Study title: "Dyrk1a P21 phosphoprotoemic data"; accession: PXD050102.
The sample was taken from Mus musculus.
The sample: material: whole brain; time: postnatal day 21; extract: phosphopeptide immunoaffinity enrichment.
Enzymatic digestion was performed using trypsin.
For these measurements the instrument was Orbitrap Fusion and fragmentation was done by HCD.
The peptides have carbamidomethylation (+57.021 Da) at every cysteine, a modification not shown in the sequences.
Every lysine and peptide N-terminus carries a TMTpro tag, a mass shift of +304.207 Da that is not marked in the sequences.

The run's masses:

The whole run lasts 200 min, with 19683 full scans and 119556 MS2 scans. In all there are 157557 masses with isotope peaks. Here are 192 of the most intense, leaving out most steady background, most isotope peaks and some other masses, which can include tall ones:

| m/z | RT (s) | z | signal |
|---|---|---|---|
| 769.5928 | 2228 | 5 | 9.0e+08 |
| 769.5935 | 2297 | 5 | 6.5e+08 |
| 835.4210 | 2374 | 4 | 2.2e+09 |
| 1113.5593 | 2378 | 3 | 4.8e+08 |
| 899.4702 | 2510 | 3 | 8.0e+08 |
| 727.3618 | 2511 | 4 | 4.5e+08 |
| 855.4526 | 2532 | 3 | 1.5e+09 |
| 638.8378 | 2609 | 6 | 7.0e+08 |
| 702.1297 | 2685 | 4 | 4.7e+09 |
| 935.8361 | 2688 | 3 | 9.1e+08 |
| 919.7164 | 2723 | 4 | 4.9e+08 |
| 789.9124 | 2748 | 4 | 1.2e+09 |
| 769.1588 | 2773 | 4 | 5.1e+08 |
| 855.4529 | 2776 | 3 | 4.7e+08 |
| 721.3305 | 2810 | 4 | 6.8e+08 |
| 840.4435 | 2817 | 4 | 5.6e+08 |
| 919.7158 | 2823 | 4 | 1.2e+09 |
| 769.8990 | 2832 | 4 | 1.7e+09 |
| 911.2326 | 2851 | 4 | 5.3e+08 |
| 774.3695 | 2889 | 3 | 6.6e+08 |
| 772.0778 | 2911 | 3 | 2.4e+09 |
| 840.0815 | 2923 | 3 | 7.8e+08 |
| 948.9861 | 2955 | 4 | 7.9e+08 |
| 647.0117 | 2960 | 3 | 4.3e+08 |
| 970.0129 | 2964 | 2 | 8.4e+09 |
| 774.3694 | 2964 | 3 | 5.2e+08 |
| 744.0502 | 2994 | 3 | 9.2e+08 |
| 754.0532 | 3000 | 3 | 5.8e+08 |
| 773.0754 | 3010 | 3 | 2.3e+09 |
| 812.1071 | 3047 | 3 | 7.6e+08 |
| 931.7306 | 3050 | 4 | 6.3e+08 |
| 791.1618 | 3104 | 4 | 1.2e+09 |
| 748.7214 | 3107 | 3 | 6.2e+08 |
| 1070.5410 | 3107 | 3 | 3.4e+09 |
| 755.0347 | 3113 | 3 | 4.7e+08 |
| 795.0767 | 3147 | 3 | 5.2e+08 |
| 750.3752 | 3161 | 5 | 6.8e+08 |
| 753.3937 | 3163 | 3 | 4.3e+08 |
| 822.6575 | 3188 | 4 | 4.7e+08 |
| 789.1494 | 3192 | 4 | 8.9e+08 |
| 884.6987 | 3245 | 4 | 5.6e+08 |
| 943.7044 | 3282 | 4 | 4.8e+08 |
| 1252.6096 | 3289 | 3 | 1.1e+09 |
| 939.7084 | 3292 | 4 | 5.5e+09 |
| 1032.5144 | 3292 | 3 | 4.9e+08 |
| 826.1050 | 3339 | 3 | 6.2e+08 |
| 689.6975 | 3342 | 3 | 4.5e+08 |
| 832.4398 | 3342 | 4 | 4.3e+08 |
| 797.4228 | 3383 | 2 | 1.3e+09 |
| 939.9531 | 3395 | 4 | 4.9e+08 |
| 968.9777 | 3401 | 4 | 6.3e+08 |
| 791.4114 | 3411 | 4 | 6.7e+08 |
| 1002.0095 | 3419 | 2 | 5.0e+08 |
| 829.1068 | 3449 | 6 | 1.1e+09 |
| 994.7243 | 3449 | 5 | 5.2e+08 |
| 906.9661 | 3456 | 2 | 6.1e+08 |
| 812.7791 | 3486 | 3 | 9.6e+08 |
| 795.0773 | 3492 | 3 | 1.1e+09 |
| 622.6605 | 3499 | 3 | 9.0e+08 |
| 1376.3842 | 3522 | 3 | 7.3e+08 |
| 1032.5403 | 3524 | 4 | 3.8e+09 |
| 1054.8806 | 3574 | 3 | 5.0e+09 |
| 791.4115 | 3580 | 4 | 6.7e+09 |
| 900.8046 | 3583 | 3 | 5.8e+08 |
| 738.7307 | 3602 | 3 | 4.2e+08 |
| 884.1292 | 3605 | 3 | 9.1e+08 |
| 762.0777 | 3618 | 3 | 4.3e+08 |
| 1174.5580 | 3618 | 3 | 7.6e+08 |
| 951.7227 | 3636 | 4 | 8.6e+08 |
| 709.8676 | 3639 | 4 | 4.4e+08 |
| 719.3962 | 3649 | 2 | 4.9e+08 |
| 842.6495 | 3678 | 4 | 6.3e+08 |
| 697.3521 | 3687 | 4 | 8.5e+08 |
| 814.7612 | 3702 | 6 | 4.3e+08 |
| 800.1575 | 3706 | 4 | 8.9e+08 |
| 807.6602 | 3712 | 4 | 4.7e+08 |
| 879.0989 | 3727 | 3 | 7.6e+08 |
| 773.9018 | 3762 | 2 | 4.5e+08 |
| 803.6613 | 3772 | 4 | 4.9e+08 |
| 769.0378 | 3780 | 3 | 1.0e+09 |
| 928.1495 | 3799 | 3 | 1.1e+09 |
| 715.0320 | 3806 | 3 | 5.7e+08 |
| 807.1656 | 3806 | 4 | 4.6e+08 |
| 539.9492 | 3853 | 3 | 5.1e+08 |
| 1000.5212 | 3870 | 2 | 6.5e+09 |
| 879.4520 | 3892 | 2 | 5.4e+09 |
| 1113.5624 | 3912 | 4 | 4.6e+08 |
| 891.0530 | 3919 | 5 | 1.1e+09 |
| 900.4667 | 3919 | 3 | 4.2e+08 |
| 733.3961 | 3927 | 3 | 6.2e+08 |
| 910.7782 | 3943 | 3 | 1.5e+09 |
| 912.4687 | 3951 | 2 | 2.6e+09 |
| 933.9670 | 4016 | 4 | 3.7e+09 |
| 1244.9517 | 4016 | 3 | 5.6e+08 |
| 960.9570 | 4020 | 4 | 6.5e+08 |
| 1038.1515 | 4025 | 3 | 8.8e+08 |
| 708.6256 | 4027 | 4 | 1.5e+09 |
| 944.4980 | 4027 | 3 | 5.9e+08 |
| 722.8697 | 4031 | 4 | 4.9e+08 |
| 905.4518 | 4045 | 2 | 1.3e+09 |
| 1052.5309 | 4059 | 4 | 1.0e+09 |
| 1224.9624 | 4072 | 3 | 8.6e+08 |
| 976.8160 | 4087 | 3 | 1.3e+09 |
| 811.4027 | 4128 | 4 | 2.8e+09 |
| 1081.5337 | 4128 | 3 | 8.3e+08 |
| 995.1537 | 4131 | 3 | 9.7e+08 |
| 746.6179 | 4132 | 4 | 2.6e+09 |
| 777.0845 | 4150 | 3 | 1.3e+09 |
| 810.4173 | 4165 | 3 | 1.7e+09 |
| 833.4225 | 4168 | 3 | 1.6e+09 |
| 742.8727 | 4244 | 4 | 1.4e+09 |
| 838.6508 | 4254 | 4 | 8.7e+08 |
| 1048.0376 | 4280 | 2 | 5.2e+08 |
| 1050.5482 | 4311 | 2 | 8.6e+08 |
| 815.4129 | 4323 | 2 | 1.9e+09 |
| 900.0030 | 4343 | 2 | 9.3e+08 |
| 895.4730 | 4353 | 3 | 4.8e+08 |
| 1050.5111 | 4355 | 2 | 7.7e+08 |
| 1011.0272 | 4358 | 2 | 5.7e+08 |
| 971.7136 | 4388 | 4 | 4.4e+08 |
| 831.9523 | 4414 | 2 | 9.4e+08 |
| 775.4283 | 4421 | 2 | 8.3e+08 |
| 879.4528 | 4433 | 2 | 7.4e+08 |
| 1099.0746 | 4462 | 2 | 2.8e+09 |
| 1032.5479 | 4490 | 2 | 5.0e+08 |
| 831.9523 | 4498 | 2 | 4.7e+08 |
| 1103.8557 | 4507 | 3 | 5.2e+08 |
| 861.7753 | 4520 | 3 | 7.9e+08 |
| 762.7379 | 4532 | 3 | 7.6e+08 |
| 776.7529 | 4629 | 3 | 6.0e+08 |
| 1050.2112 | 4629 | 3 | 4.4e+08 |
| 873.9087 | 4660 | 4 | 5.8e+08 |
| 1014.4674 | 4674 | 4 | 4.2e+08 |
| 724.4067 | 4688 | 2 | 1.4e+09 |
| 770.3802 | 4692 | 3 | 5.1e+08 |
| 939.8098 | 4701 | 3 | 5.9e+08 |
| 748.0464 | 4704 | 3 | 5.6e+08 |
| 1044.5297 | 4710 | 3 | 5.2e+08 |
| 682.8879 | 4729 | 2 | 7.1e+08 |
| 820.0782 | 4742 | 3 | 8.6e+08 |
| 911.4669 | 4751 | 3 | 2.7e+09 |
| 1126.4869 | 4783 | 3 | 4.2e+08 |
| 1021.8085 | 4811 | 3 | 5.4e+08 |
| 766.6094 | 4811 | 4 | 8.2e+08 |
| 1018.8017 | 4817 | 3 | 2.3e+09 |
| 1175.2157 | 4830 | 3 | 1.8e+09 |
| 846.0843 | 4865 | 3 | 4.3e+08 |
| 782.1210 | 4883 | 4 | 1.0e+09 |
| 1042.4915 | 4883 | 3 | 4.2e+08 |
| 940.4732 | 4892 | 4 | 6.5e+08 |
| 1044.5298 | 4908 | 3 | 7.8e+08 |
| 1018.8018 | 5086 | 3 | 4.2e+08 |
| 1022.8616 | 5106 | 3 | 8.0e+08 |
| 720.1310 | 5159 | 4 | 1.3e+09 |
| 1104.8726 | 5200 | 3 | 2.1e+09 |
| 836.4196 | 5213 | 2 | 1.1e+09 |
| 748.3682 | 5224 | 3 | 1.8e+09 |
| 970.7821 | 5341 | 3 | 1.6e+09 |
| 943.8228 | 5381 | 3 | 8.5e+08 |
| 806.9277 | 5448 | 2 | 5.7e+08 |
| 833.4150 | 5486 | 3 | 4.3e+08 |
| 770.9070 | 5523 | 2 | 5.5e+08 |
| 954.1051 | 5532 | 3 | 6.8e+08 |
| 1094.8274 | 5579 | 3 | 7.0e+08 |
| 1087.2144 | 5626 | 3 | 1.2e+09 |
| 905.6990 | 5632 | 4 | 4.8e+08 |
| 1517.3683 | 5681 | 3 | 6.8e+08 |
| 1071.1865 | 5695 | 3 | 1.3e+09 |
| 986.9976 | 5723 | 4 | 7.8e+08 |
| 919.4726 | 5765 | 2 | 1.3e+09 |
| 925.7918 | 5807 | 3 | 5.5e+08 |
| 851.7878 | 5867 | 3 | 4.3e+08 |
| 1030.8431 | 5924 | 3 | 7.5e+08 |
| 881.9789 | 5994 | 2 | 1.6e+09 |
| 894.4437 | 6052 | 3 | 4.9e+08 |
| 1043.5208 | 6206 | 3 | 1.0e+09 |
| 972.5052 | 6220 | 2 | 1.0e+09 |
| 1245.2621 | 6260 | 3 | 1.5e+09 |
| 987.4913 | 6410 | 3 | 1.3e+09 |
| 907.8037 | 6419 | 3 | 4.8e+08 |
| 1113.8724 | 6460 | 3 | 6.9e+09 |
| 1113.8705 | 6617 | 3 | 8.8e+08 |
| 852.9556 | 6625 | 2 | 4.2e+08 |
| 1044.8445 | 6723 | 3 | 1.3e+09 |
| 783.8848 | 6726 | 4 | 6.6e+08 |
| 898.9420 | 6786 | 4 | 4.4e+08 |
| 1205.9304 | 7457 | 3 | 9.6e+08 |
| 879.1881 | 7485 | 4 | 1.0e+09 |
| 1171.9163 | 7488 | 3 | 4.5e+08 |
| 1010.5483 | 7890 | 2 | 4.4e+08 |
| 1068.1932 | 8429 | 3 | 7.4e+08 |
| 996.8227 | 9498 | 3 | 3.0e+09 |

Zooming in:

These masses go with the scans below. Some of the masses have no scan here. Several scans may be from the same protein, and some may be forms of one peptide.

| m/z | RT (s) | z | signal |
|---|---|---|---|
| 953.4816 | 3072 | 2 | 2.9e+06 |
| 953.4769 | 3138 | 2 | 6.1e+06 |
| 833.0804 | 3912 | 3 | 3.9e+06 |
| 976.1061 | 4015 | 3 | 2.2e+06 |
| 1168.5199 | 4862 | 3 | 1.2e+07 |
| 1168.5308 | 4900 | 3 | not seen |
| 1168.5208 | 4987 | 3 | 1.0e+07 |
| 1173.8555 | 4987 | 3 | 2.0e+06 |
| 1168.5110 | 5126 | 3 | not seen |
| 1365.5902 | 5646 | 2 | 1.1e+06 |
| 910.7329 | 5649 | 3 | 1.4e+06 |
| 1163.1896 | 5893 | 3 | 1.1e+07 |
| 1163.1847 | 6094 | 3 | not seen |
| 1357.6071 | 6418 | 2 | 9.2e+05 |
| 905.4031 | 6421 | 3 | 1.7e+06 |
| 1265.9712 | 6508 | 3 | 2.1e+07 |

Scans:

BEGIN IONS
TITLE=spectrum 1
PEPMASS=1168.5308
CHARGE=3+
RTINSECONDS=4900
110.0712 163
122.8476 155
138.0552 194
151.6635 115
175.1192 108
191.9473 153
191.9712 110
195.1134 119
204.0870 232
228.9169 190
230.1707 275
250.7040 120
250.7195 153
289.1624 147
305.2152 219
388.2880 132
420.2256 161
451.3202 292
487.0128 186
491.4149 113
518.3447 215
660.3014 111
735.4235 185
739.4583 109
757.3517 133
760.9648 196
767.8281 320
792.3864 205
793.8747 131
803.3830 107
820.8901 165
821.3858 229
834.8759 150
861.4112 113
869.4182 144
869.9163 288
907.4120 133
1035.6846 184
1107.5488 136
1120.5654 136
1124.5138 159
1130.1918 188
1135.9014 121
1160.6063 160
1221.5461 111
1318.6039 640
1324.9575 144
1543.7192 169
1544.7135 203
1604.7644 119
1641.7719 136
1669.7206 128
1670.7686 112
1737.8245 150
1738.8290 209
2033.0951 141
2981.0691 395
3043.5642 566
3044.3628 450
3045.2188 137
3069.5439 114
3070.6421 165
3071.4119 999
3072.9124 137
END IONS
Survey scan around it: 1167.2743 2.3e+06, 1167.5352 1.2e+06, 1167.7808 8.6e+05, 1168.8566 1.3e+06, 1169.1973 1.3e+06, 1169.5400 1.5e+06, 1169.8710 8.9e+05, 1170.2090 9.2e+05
Possible identities:
* SLTEM[Oxidation]SSDFGHSS[Phospho]PPPQPPSMNSLSSENR (very low)
* SLTEM[Oxidation]S[Phospho]SDFGHSSPPPQPPSMNSLSSENR (very low)
* SLTEM[Oxidation]SS[Phospho]DFGHSSPPPQPPSMNSLSSENR (very low)
Peak annotations (first sequence): [(110.07, "immonium H"), (175.12, "y1"), (289.16, "y2"), (305.22, "intact tag"), (735.42, "b4"), (792.39, "y7"), (820.89, "y15^2"), (821.39, "y15^2 M+1"), (834.88, "b13-H3PO4^2"), (869.42, "y16^2"), (869.92, "y16^2 M+1"), (1107.55, "b8-CH4SO"), (1221.55, "y11"), (1543.72, "y14"), (1544.71, "y14 M+1"), (1737.82, "y16"), (1738.83, "y16 M+1")]

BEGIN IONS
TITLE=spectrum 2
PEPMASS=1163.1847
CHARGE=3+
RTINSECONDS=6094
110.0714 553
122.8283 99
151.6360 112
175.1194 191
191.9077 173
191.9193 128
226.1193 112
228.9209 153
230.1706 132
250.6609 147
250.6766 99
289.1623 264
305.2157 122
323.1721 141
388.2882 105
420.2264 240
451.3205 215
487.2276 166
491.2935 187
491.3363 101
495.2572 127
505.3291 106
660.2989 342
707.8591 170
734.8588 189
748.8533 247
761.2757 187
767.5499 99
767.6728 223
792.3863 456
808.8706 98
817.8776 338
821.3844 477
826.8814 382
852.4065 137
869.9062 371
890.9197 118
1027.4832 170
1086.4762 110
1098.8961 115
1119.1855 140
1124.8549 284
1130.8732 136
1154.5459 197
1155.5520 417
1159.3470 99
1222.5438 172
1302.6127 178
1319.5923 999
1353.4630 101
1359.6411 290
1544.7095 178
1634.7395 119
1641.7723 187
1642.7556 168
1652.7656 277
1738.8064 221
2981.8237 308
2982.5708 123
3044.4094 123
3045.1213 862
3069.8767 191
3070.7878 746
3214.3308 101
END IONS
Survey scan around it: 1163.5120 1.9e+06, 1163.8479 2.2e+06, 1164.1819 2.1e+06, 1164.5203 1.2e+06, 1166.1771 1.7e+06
Possible identities:
* SLTEMSSDFGHSS[Phospho]PPPQPPSMNSLSSENR (medium)
* SLTEMSSDFGHS[Phospho]SPPPQPPSMNSLSSENR (very low)
Peak annotations (first sequence): [(110.07, "immonium H"), (175.12, "y1"), (289.16, "y2"), (305.22, "intact tag"), (323.17, "PPQ internal"), (420.23, "PPPQ internal"), (487.23, "y4-H2O"), (505.33, "b2"), (748.85, "b11^2"), (792.39, "y7"), (826.88, "b13-H3PO4^2"), (1155.55, "b8"), (1302.61, "b9"), (1359.64, "b10"), (1652.77, "b13-H3PO4")]

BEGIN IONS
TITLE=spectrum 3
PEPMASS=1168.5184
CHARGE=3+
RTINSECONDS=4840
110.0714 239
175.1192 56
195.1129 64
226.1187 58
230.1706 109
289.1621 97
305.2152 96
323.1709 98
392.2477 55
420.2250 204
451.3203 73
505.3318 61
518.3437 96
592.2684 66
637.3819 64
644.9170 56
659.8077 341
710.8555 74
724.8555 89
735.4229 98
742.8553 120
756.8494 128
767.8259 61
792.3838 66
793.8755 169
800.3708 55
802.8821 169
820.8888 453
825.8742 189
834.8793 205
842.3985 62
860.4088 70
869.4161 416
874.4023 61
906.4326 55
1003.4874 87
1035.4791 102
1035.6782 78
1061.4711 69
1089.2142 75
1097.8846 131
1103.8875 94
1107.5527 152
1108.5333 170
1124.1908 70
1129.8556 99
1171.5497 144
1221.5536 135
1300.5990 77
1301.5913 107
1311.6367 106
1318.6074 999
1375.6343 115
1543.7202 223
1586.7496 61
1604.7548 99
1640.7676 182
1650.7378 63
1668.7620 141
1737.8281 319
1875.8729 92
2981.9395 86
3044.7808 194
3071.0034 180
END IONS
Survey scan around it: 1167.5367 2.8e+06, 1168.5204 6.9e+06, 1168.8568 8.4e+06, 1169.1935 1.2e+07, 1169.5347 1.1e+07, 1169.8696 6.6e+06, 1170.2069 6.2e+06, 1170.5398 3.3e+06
Possible identities:
* SLTEM[Oxidation]SSDFGHSS[Phospho]PPPQPPSMNSLSSENR (high)
Peak annotations: [(110.07, "immonium H"), (175.12, "y1"), (195.11, "PP internal"), (226.12, "PQ internal"), (289.16, "y2"), (305.22, "intact tag"), (323.17, "PPQ internal"), (392.25, "b1"), (420.23, "PPPQ internal"), (505.33, "b2"), (592.27, "y5"), (659.81, "y12^2"), (735.42, "b4"), (756.85, "b11^2"), (792.38, "y7"), (800.37, "b12^2"), (820.89, "y15^2"), (834.88, "b13-H3PO4^2"), (860.41, "y16-H2O^2"), (869.42, "y16^2"), (906.43, "y8"), (1107.55, "b8-CH4SO"), (1171.55, "b8"), (1221.55, "y11"), (1300.60, "b9-H2O"), (1301.59, "y12-NH3"), (1311.64, "b10-CH4SO"), (1318.61, "b9"), (1375.63, "b10"), (1543.72, "y14"), (1640.77, "y15"), (1668.76, "b13-H3PO4"), (1737.83, "y16")]

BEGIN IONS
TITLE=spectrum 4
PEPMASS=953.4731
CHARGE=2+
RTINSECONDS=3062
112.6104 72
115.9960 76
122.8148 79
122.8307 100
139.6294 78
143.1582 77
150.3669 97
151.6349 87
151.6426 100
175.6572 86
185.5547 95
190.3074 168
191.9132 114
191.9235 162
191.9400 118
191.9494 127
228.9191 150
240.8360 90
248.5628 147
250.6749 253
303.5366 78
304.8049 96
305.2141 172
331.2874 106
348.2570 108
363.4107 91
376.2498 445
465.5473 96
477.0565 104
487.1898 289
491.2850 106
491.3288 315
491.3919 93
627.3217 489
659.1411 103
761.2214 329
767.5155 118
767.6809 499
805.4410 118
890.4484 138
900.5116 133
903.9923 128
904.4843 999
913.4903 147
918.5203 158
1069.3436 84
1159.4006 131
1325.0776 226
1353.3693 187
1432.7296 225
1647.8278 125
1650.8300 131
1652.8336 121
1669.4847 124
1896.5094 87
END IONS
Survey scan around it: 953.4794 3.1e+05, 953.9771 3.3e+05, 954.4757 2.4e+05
Possible identities:
* APSASSLPPS[Phospho]PGPNSR (fairly high)
Peak annotations: [(305.21, "intact tag"), (348.26, "a1"), (376.25, "b1"), (627.32, "y6"), (805.44, "b6"), (890.45, "y9-H3PO4"), (900.51, "b7-H2O"), (904.48, "parent-H3PO4^2"), (918.52, "b7"), (1432.73, "y15-H3PO4")]

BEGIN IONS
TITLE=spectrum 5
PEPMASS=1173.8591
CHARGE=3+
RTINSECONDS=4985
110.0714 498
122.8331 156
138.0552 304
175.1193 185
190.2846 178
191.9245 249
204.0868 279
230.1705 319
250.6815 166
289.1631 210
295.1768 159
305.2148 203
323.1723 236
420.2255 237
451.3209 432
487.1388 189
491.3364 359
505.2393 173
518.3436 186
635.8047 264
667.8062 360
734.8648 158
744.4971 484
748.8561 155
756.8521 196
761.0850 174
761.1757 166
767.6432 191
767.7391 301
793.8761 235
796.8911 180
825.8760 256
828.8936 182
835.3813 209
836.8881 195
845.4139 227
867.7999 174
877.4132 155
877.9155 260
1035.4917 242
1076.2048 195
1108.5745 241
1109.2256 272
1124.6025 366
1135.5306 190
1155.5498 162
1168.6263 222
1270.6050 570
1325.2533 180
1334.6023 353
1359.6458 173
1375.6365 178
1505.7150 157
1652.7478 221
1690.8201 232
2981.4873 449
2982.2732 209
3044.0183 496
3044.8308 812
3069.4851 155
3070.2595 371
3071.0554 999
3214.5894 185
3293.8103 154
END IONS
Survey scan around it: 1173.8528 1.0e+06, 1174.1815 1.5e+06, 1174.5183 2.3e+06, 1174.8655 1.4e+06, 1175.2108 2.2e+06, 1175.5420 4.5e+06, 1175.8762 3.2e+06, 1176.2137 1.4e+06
Relative to scan 3, this peptide measures about 16.02 Da heavier. Recurring here: that scan's b10, b11^2, y1 and y2. Moved by the same mass, divided by the ion's charge: scan 3's y12^2 to 667.81, y15^2 to 828.89, y16^2 to 877.41.
Possible identities:
* SLTEM[Oxidation]SSDFGHSS[Phospho]PPPQPPSM[Oxidation]NSLSSENR (medium)
* SLTEM[Oxidation]SSDFGHS[Phospho]SPPPQPPSM[Oxidation]NSLSSENR (very low)
Peak annotations (first sequence): [(110.07, "immonium H"), (175.12, "y1"), (289.16, "y2"), (305.21, "intact tag"), (505.24, "y4"), (635.80, "y12-CH4SO^2"), (667.81, "y12^2"), (756.85, "b11^2"), (796.89, "y15-CH4SO^2"), (828.89, "y15^2"), (845.41, "y16-CH4SO^2"), (877.41, "y16^2"), (877.92, "y16^2 M+1"), (1270.61, "y12-CH4SO"), (1334.60, "y12"), (1375.64, "b10")]

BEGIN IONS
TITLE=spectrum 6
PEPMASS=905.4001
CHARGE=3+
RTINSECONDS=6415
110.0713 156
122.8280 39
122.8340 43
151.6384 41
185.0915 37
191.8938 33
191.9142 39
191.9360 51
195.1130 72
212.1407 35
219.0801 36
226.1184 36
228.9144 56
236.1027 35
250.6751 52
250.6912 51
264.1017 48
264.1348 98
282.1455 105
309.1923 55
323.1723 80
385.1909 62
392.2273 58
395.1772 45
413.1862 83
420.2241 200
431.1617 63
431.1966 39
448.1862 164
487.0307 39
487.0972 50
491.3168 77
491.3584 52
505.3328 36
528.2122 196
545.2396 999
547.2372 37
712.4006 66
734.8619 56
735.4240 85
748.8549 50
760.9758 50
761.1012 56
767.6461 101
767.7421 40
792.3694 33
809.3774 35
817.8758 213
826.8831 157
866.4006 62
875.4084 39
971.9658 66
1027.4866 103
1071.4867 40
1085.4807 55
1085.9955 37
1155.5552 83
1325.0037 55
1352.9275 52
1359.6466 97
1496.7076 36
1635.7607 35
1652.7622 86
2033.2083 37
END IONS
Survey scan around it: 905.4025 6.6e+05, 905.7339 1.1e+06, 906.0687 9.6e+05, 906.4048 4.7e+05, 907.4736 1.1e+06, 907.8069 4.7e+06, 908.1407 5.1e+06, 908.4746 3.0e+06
Possible identities:
* SLTEMSSDFGHSS[Phospho]PPPQPPSMN (fairly high)
Peak annotations: [(110.07, "immonium H"), (185.09, "PS internal"), (195.11, "PP internal"), (219.08, "MS internal"), (226.12, "PQ internal"), (264.10, "y2"), (264.13, "PPS-H2O internal"), (282.15, "PPS internal"), (323.17, "PPQ internal"), (413.19, "PPSM internal"), (420.22, "PPPQ internal"), (431.16, "y4-NH3"), (448.19, "y4"), (505.33, "b2"), (528.21, "y5-NH3"), (545.24, "y5"), (735.42, "b4"), (748.85, "b11^2"), (792.37, "b12^2"), (826.88, "b13-H3PO4^2"), (875.41, "b14-H3PO4^2"), (1085.48, "b17^2"), (1155.56, "b8"), (1359.65, "b10"), (1496.71, "b11"), (1652.76, "b13-H3PO4")]

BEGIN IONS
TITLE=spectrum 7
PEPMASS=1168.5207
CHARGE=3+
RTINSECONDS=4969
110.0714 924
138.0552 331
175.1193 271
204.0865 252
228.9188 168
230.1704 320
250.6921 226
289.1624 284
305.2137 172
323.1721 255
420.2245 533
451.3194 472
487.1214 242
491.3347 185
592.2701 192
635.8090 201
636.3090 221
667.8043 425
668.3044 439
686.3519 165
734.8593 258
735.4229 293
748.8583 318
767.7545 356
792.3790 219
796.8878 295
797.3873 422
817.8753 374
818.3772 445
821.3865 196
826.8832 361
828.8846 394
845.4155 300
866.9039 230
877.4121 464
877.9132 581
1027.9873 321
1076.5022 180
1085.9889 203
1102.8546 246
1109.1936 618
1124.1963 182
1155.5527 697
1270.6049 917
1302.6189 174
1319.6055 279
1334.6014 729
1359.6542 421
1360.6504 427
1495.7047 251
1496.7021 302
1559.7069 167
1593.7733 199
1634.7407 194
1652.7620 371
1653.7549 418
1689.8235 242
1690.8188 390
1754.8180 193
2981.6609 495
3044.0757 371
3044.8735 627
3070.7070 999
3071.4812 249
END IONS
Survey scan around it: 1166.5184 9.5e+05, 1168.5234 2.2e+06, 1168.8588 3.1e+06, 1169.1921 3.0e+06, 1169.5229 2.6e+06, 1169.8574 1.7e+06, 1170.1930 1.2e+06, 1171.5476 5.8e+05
Same precursor as scan 3, but 2 min later. A modification may sit on another residue here, which would move the fragments between the two sites. The peaks in common include that scan's b4, y1, y2, y5 and y7.
Possible identities:
* SLTEMSSDFGHSS[Phospho]PPPQPPSM[Oxidation]NSLSSENR (medium)
* SLTEMSSDFGHS[Phospho]SPPPQPPSM[Oxidation]NSLSSENR (very low)
Peak annotations (first sequence): [(110.07, "immonium H"), (175.12, "y1"), (289.16, "y2"), (305.21, "intact tag"), (323.17, "PPQ internal"), (420.22, "PPPQ internal"), (592.27, "y5"), (635.81, "y12-CH4SO^2"), (636.31, "y12-CH4SO^2 M+1"), (667.80, "y12^2"), (668.30, "y12^2 M+1"), (735.42, "b4"), (748.86, "b11^2"), (792.38, "y7"), (796.89, "y15-CH4SO^2"), (797.39, "y15-CH4SO^2 M+1"), (826.88, "b13-H3PO4^2"), (828.88, "y15^2"), (845.42, "y16-CH4SO^2"), (877.41, "y16^2"), (877.91, "y16^2 M+1"), (1076.50, "y10-CH4SO"), (1155.55, "b8"), (1270.60, "y12-CH4SO"), (1302.62, "b9"), (1334.60, "y12"), (1359.65, "b10"), (1360.65, "b10 M+1"), (1495.70, "y14-CH4SO"), (1496.70, "b11"), (1559.71, "y14"), (1652.76, "b13-H3PO4"), (1653.75, "b13-H3PO4 M+1"), (1689.82, "y16-CH4SO"), (1690.82, "y16-CH4SO M+1")]

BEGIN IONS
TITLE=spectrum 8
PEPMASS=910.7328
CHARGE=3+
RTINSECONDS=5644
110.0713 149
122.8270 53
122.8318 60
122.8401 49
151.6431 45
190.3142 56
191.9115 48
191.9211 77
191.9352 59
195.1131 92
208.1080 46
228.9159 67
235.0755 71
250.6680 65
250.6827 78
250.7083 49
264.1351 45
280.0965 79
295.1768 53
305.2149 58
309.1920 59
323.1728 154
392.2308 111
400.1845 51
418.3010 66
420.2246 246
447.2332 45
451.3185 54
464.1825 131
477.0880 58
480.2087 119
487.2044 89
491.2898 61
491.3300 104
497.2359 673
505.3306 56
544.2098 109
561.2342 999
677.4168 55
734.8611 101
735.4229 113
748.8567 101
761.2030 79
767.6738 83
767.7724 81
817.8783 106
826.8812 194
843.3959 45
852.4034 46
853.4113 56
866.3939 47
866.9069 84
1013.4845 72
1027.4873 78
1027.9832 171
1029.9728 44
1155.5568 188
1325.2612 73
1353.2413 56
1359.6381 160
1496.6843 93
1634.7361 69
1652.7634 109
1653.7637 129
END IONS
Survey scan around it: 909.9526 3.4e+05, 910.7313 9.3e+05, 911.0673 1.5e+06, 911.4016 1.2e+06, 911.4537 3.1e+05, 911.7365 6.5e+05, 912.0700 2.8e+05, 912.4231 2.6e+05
Compared with scan 6, the neutral mass is about 16.00 Da heavier. The peaks in common include that scan's b2, b4, b8, b10, b11 and b11^2. Moved by the same mass: scan 6's y2 to 280.10, y4 to 464.18, y5 to 561.23.
Possible identities:
* SLTEMSSDFGHSS[Phospho]PPPQPPSM[Oxidation]N (medium)
* SLTEMSSDFGHS[Phospho]SPPPQPPSM[Oxidation]N (very low)
Peak annotations (first sequence): [(110.07, "immonium H"), (280.10, "y2"), (305.21, "intact tag"), (323.17, "PPQ internal"), (400.18, "y4-CH4SO"), (420.22, "PPPQ internal"), (464.18, "y4"), (497.24, "y5-CH4SO"), (505.33, "b2"), (544.21, "y5-NH3"), (561.23, "y5"), (735.42, "b4"), (748.86, "b11^2"), (826.88, "b13-H3PO4^2"), (1155.56, "b8"), (1359.64, "b10"), (1496.68, "b11"), (1652.76, "b13-H3PO4"), (1653.76, "b13-H3PO4 M+1")]

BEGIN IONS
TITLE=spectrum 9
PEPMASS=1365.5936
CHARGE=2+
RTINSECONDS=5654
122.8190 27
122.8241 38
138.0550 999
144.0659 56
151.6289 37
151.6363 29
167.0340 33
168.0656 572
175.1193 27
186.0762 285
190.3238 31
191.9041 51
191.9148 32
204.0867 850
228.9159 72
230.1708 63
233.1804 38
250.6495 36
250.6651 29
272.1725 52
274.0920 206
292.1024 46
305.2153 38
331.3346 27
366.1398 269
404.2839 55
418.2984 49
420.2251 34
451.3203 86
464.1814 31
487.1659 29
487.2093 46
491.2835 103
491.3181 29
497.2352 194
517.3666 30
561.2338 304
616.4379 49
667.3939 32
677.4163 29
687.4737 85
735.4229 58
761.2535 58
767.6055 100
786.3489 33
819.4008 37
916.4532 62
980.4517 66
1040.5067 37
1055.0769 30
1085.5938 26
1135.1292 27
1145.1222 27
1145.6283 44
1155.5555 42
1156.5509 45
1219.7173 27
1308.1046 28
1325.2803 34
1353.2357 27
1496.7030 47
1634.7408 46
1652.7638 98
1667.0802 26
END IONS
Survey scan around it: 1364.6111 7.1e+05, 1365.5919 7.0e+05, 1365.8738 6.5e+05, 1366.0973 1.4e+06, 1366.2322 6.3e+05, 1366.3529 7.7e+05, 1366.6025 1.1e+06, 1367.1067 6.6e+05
Against scan 6, this peptide measures about 15.99 Da heavier. The peaks in common include scan 6's b4, b8 and b11. Shifted by that mass: scan 6's y4 to 464.18, y5 to 561.23.
Possible identities:
* SLTEMSSDFGHSS[Phospho]PPPQPPSM[Oxidation]N (medium)
* SLTEMSSDFGHS[Phospho]SPPPQPPSM[Oxidation]N (very low)
Peak annotations (first sequence): [(305.22, "intact tag"), (464.18, "y4"), (497.24, "y5-CH4SO"), (561.23, "y5"), (735.42, "b4"), (786.35, "y7"), (819.40, "y8-CH4SO"), (916.45, "y9-CH4SO"), (980.45, "y9"), (1155.56, "b8"), (1156.55, "b8 M+1"), (1496.70, "b11"), (1652.76, "b13-H3PO4")]

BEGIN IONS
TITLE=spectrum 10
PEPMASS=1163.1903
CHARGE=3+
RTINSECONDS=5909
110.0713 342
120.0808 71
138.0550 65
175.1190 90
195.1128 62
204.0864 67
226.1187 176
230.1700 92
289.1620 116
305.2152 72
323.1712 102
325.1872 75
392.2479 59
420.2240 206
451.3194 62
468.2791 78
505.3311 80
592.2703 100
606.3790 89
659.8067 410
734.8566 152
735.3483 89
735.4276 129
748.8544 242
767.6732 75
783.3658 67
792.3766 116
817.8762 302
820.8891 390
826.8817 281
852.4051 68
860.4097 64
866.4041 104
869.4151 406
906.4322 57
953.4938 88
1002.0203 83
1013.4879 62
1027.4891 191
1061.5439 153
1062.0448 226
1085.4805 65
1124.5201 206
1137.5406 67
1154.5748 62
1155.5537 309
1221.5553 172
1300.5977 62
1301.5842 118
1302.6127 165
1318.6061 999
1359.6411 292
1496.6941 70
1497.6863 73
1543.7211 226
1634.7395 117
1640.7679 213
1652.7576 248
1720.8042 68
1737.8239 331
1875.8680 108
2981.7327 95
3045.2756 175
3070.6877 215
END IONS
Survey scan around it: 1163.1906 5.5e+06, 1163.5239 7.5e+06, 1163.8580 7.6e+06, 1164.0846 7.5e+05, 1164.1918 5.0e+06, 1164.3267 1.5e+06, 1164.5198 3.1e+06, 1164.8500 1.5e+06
Compared with scan 3, the neutral mass is about 15.98 Da lighter. The peaks in common include scan 3's y8, y11, y12^2, y14, y15, y15^2, y16 and y16^2. Moved by the same mass, divided by the ion's charge: scan 3's b8 to 1155.55, b9 to 1302.61, b10 to 1359.64, b11^2 to 748.85.
Possible identities:
* SLTEMSSDFGHSS[Phospho]PPPQPPSMNSLSSENR (low)
* SLTEMSSDFGHS[Phospho]SPPPQPPSMNSLSSENR (very low)
Peak annotations (first sequence): [(110.07, "immonium H"), (120.08, "immonium F"), (175.12, "y1"), (195.11, "PP internal"), (226.12, "PQ internal"), (289.16, "y2"), (305.22, "intact tag"), (323.17, "PPQ internal"), (392.25, "b1"), (420.22, "PPPQ internal"), (505.33, "b2"), (592.27, "y5"), (606.38, "b3"), (659.81, "y12^2"), (735.43, "b4"), (748.85, "b11^2"), (783.37, "b12-H2O^2"), (820.89, "y15^2"), (826.88, "b13-H3PO4^2"), (860.41, "y16-H2O^2"), (869.42, "y16^2"), (906.43, "y8"), (953.49, "b6"), (1085.48, "b17^2"), (1137.54, "b8-H2O"), (1155.55, "b8"), (1221.56, "y11"), (1300.60, "y12-H2O"), (1301.58, "y12-NH3"), (1302.61, "b9"), (1318.61, "y12"), (1359.64, "b10"), (1496.69, "b11"), (1497.69, "b11 M+1"), (1543.72, "y14"), (1640.77, "y15"), (1652.76, "b13-H3PO4"), (1720.80, "y16-NH3"), (1737.82, "y16")]

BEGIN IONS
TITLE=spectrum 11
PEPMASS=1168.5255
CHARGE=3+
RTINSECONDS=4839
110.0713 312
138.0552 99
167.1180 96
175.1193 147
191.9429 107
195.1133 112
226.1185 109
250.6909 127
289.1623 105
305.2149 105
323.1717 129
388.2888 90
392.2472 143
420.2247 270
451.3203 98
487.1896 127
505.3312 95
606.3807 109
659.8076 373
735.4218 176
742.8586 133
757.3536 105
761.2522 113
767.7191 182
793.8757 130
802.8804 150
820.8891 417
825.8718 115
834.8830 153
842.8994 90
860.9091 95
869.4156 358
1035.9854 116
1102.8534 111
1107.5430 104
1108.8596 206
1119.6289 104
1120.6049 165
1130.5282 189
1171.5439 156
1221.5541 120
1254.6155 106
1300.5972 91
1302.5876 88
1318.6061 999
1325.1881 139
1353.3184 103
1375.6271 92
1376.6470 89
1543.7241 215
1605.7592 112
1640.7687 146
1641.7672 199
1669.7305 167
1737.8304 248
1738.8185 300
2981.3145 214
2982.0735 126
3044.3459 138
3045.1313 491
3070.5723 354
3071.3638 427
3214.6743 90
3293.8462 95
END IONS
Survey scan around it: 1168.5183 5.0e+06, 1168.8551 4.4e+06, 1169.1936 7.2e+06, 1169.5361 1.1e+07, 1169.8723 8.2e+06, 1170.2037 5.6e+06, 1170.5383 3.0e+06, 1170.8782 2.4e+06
The same precursor as scan 3 and at about the same time. Shared peaks include that scan's y2, y11, y12^2, y14, y15, y15^2, y16 and y16^2.
Possible identities:
* SLTEM[Oxidation]SSDFGHSS[Phospho]PPPQPPSMNSLSSENR (fairly high)
* SLTEM[Oxidation]SSDFGHS[Phospho]SPPPQPPSMNSLSSENR (very low)
Peak annotations (first sequence): [(110.07, "immonium H"), (167.12, "PP-CO internal"), (175.12, "y1"), (195.11, "PP internal"), (226.12, "PQ internal"), (289.16, "y2"), (305.21, "intact tag"), (323.17, "PPQ internal"), (392.25, "b1"), (420.22, "PPPQ internal"), (505.33, "b2"), (606.38, "b3"), (659.81, "y12^2"), (735.42, "b4"), (820.89, "y15^2"), (834.88, "b13-H3PO4^2"), (860.91, "y16-NH3^2"), (869.42, "y16^2"), (1107.54, "b8-CH4SO"), (1171.54, "b8"), (1221.55, "y11"), (1254.62, "b9-CH4SO"), (1300.60, "b9-H2O"), (1318.61, "b9"), (1375.63, "b10"), (1543.72, "y14"), (1640.77, "y15"), (1641.77, "y15 M+1"), (1737.83, "y16"), (2981.31, "b25-H2O")]

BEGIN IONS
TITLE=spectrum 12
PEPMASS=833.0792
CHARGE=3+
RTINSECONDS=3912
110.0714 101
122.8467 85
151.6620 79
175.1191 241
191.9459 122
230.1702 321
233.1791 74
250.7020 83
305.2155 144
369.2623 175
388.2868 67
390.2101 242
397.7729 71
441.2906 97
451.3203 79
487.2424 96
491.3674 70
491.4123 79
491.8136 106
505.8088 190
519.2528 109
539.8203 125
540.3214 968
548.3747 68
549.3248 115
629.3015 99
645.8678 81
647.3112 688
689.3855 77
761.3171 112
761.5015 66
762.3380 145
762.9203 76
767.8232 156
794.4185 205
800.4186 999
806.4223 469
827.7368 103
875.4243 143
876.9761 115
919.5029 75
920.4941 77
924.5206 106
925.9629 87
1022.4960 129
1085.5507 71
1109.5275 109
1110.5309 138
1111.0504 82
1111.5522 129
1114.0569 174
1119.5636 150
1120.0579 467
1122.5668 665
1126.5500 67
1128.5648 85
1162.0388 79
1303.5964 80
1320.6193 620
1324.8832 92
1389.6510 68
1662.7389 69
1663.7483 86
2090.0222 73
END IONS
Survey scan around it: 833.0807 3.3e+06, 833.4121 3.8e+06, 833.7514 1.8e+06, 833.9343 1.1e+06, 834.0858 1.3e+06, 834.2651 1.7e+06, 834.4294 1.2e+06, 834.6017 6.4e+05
Possible identities:
* KGSES[Phospho]PNSFLDQESQR (high)
Peak annotations: [(175.12, "y1"), (305.22, "intact tag"), (369.26, "b1^2"), (390.21, "y3"), (397.77, "b2^2"), (441.29, "b3^2"), (505.81, "b4^2"), (519.25, "y4"), (540.32, "b5-H3PO4^2"), (629.30, "y5-H2O"), (645.87, "b7-H3PO4^2"), (647.31, "y5"), (689.39, "b8-H3PO4^2"), (762.34, "y6"), (762.92, "b9-H3PO4^2"), (800.42, "parent-H3PO4^3"), (875.42, "y7"), (876.98, "b11-H3PO4^2"), (925.96, "b11^2"), (1022.50, "y8"), (1109.53, "y9"), (1110.53, "y9 M+1"), (1303.60, "y11-NH3"), (1320.62, "y11"), (1389.65, "y12-H3PO4"), (1662.74, "y15-H3PO4"), (1663.75, "y15-H3PO4 M+1"), (2090.02, "b13-H2O")]

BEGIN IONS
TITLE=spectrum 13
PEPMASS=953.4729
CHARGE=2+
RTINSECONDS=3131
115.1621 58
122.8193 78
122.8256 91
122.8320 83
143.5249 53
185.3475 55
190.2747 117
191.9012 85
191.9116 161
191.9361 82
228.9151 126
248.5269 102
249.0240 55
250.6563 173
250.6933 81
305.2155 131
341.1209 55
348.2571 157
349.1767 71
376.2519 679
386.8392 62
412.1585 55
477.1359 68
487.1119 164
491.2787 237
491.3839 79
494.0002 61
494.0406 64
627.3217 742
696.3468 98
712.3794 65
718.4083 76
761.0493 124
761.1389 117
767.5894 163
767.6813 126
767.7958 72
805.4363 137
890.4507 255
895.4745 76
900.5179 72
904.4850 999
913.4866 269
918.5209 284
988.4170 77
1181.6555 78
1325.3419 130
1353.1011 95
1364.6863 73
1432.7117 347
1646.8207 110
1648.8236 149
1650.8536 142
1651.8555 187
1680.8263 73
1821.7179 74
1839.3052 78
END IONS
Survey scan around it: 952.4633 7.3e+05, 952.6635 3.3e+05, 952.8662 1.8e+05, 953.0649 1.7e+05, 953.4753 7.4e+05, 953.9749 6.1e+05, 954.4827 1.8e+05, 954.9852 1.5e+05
Same precursor as scan 4. The peaks in common include scan 4's b1, b6, b7 and y6.
Possible identities:
* APSASSLPPS[Phospho]PGPNSR (fairly high)
Peak annotations: [(305.22, "intact tag"), (348.26, "a1"), (376.25, "b1"), (627.32, "y6"), (696.35, "y7-H3PO4"), (718.41, "b5"), (805.44, "b6"), (890.45, "y9-H3PO4"), (900.52, "b7-H2O"), (904.49, "parent-H3PO4^2"), (918.52, "b7"), (988.42, "y9"), (1181.66, "b10-H3PO4"), (1432.71, "y15-H3PO4")]

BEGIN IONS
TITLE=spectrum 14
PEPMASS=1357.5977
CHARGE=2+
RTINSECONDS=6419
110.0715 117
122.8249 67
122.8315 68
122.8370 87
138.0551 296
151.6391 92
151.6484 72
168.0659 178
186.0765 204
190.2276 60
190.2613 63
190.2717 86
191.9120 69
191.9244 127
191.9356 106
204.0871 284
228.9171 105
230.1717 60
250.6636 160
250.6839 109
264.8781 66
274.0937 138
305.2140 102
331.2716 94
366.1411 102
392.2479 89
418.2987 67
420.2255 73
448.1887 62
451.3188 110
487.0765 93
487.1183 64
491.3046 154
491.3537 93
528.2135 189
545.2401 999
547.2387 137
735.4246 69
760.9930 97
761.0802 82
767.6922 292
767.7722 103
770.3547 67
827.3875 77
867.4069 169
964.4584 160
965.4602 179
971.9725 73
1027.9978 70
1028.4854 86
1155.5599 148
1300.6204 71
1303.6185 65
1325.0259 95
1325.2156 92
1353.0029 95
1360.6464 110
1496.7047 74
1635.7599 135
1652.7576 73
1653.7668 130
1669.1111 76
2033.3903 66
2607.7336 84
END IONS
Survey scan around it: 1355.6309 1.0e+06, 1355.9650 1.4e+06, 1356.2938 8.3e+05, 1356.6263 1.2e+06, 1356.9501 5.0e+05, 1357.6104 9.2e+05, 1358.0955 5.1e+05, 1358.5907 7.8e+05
The same neutral mass as scan 6, in a different charge state and at about the same time. Shared peaks include that scan's b4, b8, b11, y4 and y5.
Possible identities:
* SLTEMSSDFGHSS[Phospho]PPPQPPSMN (medium)
* SLTEMSSDFGHS[Phospho]SPPPQPPSMN (very low)
Peak annotations (first sequence): [(110.07, "immonium H"), (305.21, "intact tag"), (392.25, "b1"), (420.23, "PPPQ internal"), (448.19, "y4"), (528.21, "y5-NH3"), (545.24, "y5"), (735.42, "b4"), (770.35, "y7"), (867.41, "y8"), (964.46, "y9"), (965.46, "y9 M+1"), (1155.56, "b8"), (1496.70, "b11"), (1652.76, "b13-H3PO4"), (1653.77, "b13-H3PO4 M+1")]

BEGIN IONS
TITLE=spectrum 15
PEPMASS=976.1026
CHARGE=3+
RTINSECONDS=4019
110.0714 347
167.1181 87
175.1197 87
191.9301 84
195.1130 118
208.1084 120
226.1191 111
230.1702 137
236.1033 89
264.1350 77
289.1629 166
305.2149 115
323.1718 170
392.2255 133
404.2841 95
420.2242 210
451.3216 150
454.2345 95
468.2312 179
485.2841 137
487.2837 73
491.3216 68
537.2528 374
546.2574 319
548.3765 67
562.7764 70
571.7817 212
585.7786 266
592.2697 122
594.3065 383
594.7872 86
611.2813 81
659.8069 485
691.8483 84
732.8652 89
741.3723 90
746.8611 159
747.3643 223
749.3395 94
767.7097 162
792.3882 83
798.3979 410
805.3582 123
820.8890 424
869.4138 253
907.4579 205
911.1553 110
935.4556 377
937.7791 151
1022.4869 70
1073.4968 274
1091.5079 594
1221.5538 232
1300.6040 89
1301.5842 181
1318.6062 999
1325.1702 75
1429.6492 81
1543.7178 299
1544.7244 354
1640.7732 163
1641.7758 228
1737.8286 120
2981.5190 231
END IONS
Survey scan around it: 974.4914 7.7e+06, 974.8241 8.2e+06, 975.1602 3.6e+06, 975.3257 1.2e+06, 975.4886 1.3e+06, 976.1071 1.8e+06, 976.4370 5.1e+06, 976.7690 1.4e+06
Relative to scan 3, this peptide measures about 577.25 Da lighter. Recurring here: that scan's y7, y11, y12^2, y14, y15, y15^2, y16 and y16^2. Moved by the same mass, divided by the ion's charge: that scan's b8 to 594.31 (b3 here), b9 to 741.37 (b4 here), b10 to 798.40 (b5 here), b11^2 to 468.23 (b6^2 here).
Possible identities:
* SSDFGHSS[Phospho]PPPQPPSMNSLSSENR (high)
Peak annotations: [(110.07, "immonium H"), (167.12, "PP-CO internal"), (175.12, "y1"), (195.11, "PP internal"), (226.12, "PQ internal"), (289.16, "y2"), (305.21, "intact tag"), (323.17, "PPQ internal"), (420.22, "PPPQ internal"), (468.23, "b6^2"), (546.26, "b8-H3PO4^2"), (592.27, "y5"), (594.31, "b3"), (594.79, "b9-H3PO4^2"), (611.28, "y11^2"), (659.81, "y12^2"), (741.37, "b4"), (792.39, "y7"), (798.40, "b5"), (820.89, "y15^2"), (869.41, "y16^2"), (907.46, "a6"), (935.46, "b6"), (1022.49, "b7"), (1091.51, "b8-H3PO4"), (1221.55, "y11"), (1300.60, "y12-H2O"), (1301.58, "y12-NH3"), (1318.61, "y12"), (1429.65, "y13-NH3"), (1543.72, "y14"), (1544.72, "y14 M+1"), (1640.77, "y15"), (1641.78, "y15 M+1"), (1737.83, "y16")]

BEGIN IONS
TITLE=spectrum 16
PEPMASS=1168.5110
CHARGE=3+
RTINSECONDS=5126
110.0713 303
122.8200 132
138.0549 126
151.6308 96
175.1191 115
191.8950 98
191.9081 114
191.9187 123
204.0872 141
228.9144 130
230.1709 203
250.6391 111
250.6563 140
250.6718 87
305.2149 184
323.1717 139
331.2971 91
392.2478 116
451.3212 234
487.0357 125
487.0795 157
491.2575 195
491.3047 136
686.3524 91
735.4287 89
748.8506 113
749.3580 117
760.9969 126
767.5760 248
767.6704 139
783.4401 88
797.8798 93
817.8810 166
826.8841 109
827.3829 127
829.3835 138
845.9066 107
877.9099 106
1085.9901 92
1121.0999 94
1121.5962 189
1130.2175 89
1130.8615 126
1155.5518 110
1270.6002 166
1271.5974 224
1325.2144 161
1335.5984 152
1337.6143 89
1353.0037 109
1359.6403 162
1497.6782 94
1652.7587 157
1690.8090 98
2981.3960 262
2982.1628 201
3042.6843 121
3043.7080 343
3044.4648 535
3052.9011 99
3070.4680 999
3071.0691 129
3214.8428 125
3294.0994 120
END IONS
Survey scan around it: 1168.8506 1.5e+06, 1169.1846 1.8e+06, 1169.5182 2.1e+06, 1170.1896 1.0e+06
The same precursor as scan 3, but 5 min later. A modification may sit on another residue here, which would move the fragments between the two sites. The peaks in common include that scan's b1, b4 and y1.
Possible identities:
* SLTEMSSDFGHSS[Phospho]PPPQPPSM[Oxidation]NSLSSENR (medium)
* SLTEMSSDFGHS[Phospho]SPPPQPPSM[Oxidation]NSLSSENR (very low)
Peak annotations (first sequence): [(110.07, "immonium H"), (175.12, "y1"), (305.21, "intact tag"), (392.25, "b1"), (735.43, "b4"), (748.85, "b11^2"), (749.36, "b11^2 M+1"), (826.88, "b13-H3PO4^2"), (827.38, "b13-H3PO4^2 M+1"), (1155.55, "b8"), (1270.60, "y12-CH4SO"), (1271.60, "y12-CH4SO M+1"), (1359.64, "b10"), (1652.76, "b13-H3PO4"), (2982.16, "y27-NH3")]

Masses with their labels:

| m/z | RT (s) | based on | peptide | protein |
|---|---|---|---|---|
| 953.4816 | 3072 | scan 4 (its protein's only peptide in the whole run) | APSASSLPPS[Phospho]PGPNSR | Btbd9 (rests on one peptide) |
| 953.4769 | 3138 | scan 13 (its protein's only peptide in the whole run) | APSASSLPPS[Phospho]PGPNSR | Btbd9 (rests on one peptide) |
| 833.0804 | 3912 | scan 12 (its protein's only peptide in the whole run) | KGSES[Phospho]PNSFLDQESQR | Cnksr3 (rests on one peptide) |
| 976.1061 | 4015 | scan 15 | SSDFGHSS[Phospho]PPPQPPSMNSLSSENR | Cyld |
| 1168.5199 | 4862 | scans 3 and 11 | SLTEM[Oxidation]SSDFGHSS[Phospho]PPPQPPSMNSLSSENR | Cyld |
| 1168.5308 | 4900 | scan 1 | SLTEM[Oxidation]SSDFGHSS[Phospho]PPPQPPSMNSLSSENR (site uncertain) | Cyld |
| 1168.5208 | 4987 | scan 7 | SLTEMSSDFGHSS[Phospho]PPPQPPSM[Oxidation]NSLSSENR (site uncertain) | Cyld |
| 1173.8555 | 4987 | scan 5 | SLTEM[Oxidation]SSDFGHSS[Phospho]PPPQPPSM[Oxidation]NSLSSENR (uncertain) | Cyld, if the peptide is right |
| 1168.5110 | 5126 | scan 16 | SLTEMSSDFGHSS[Phospho]PPPQPPSM[Oxidation]NSLSSENR (uncertain) | Cyld, if the peptide is right |
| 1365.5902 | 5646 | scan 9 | SLTEMSSDFGHSS[Phospho]PPPQPPSM[Oxidation]N (site uncertain) | Cyld |
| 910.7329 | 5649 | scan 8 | SLTEMSSDFGHSS[Phospho]PPPQPPSM[Oxidation]N (site uncertain) | Cyld |
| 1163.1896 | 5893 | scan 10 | SLTEMSSDFGHSS[Phospho]PPPQPPSMNSLSSENR (site uncertain) | Cyld |
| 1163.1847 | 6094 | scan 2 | SLTEMSSDFGHSS[Phospho]PPPQPPSMNSLSSENR (site uncertain) | Cyld |
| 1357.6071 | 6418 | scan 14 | SLTEMSSDFGHSS[Phospho]PPPQPPSMN (site uncertain) | Cyld |
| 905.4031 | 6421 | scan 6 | SLTEMSSDFGHSS[Phospho]PPPQPPSMN | Cyld |
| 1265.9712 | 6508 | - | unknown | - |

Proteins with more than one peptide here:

- Scans 1, 2, 3, 6, 7, 8, 9, 10, 11, 14 and 15: 3 peptides of Ubiquitin carboxyl-terminal hydrolase CYLD (Cyld, Q80TQ2). These scans cover residues 383-411 of its 952 residues. Scans 5 and 16 may belong here too.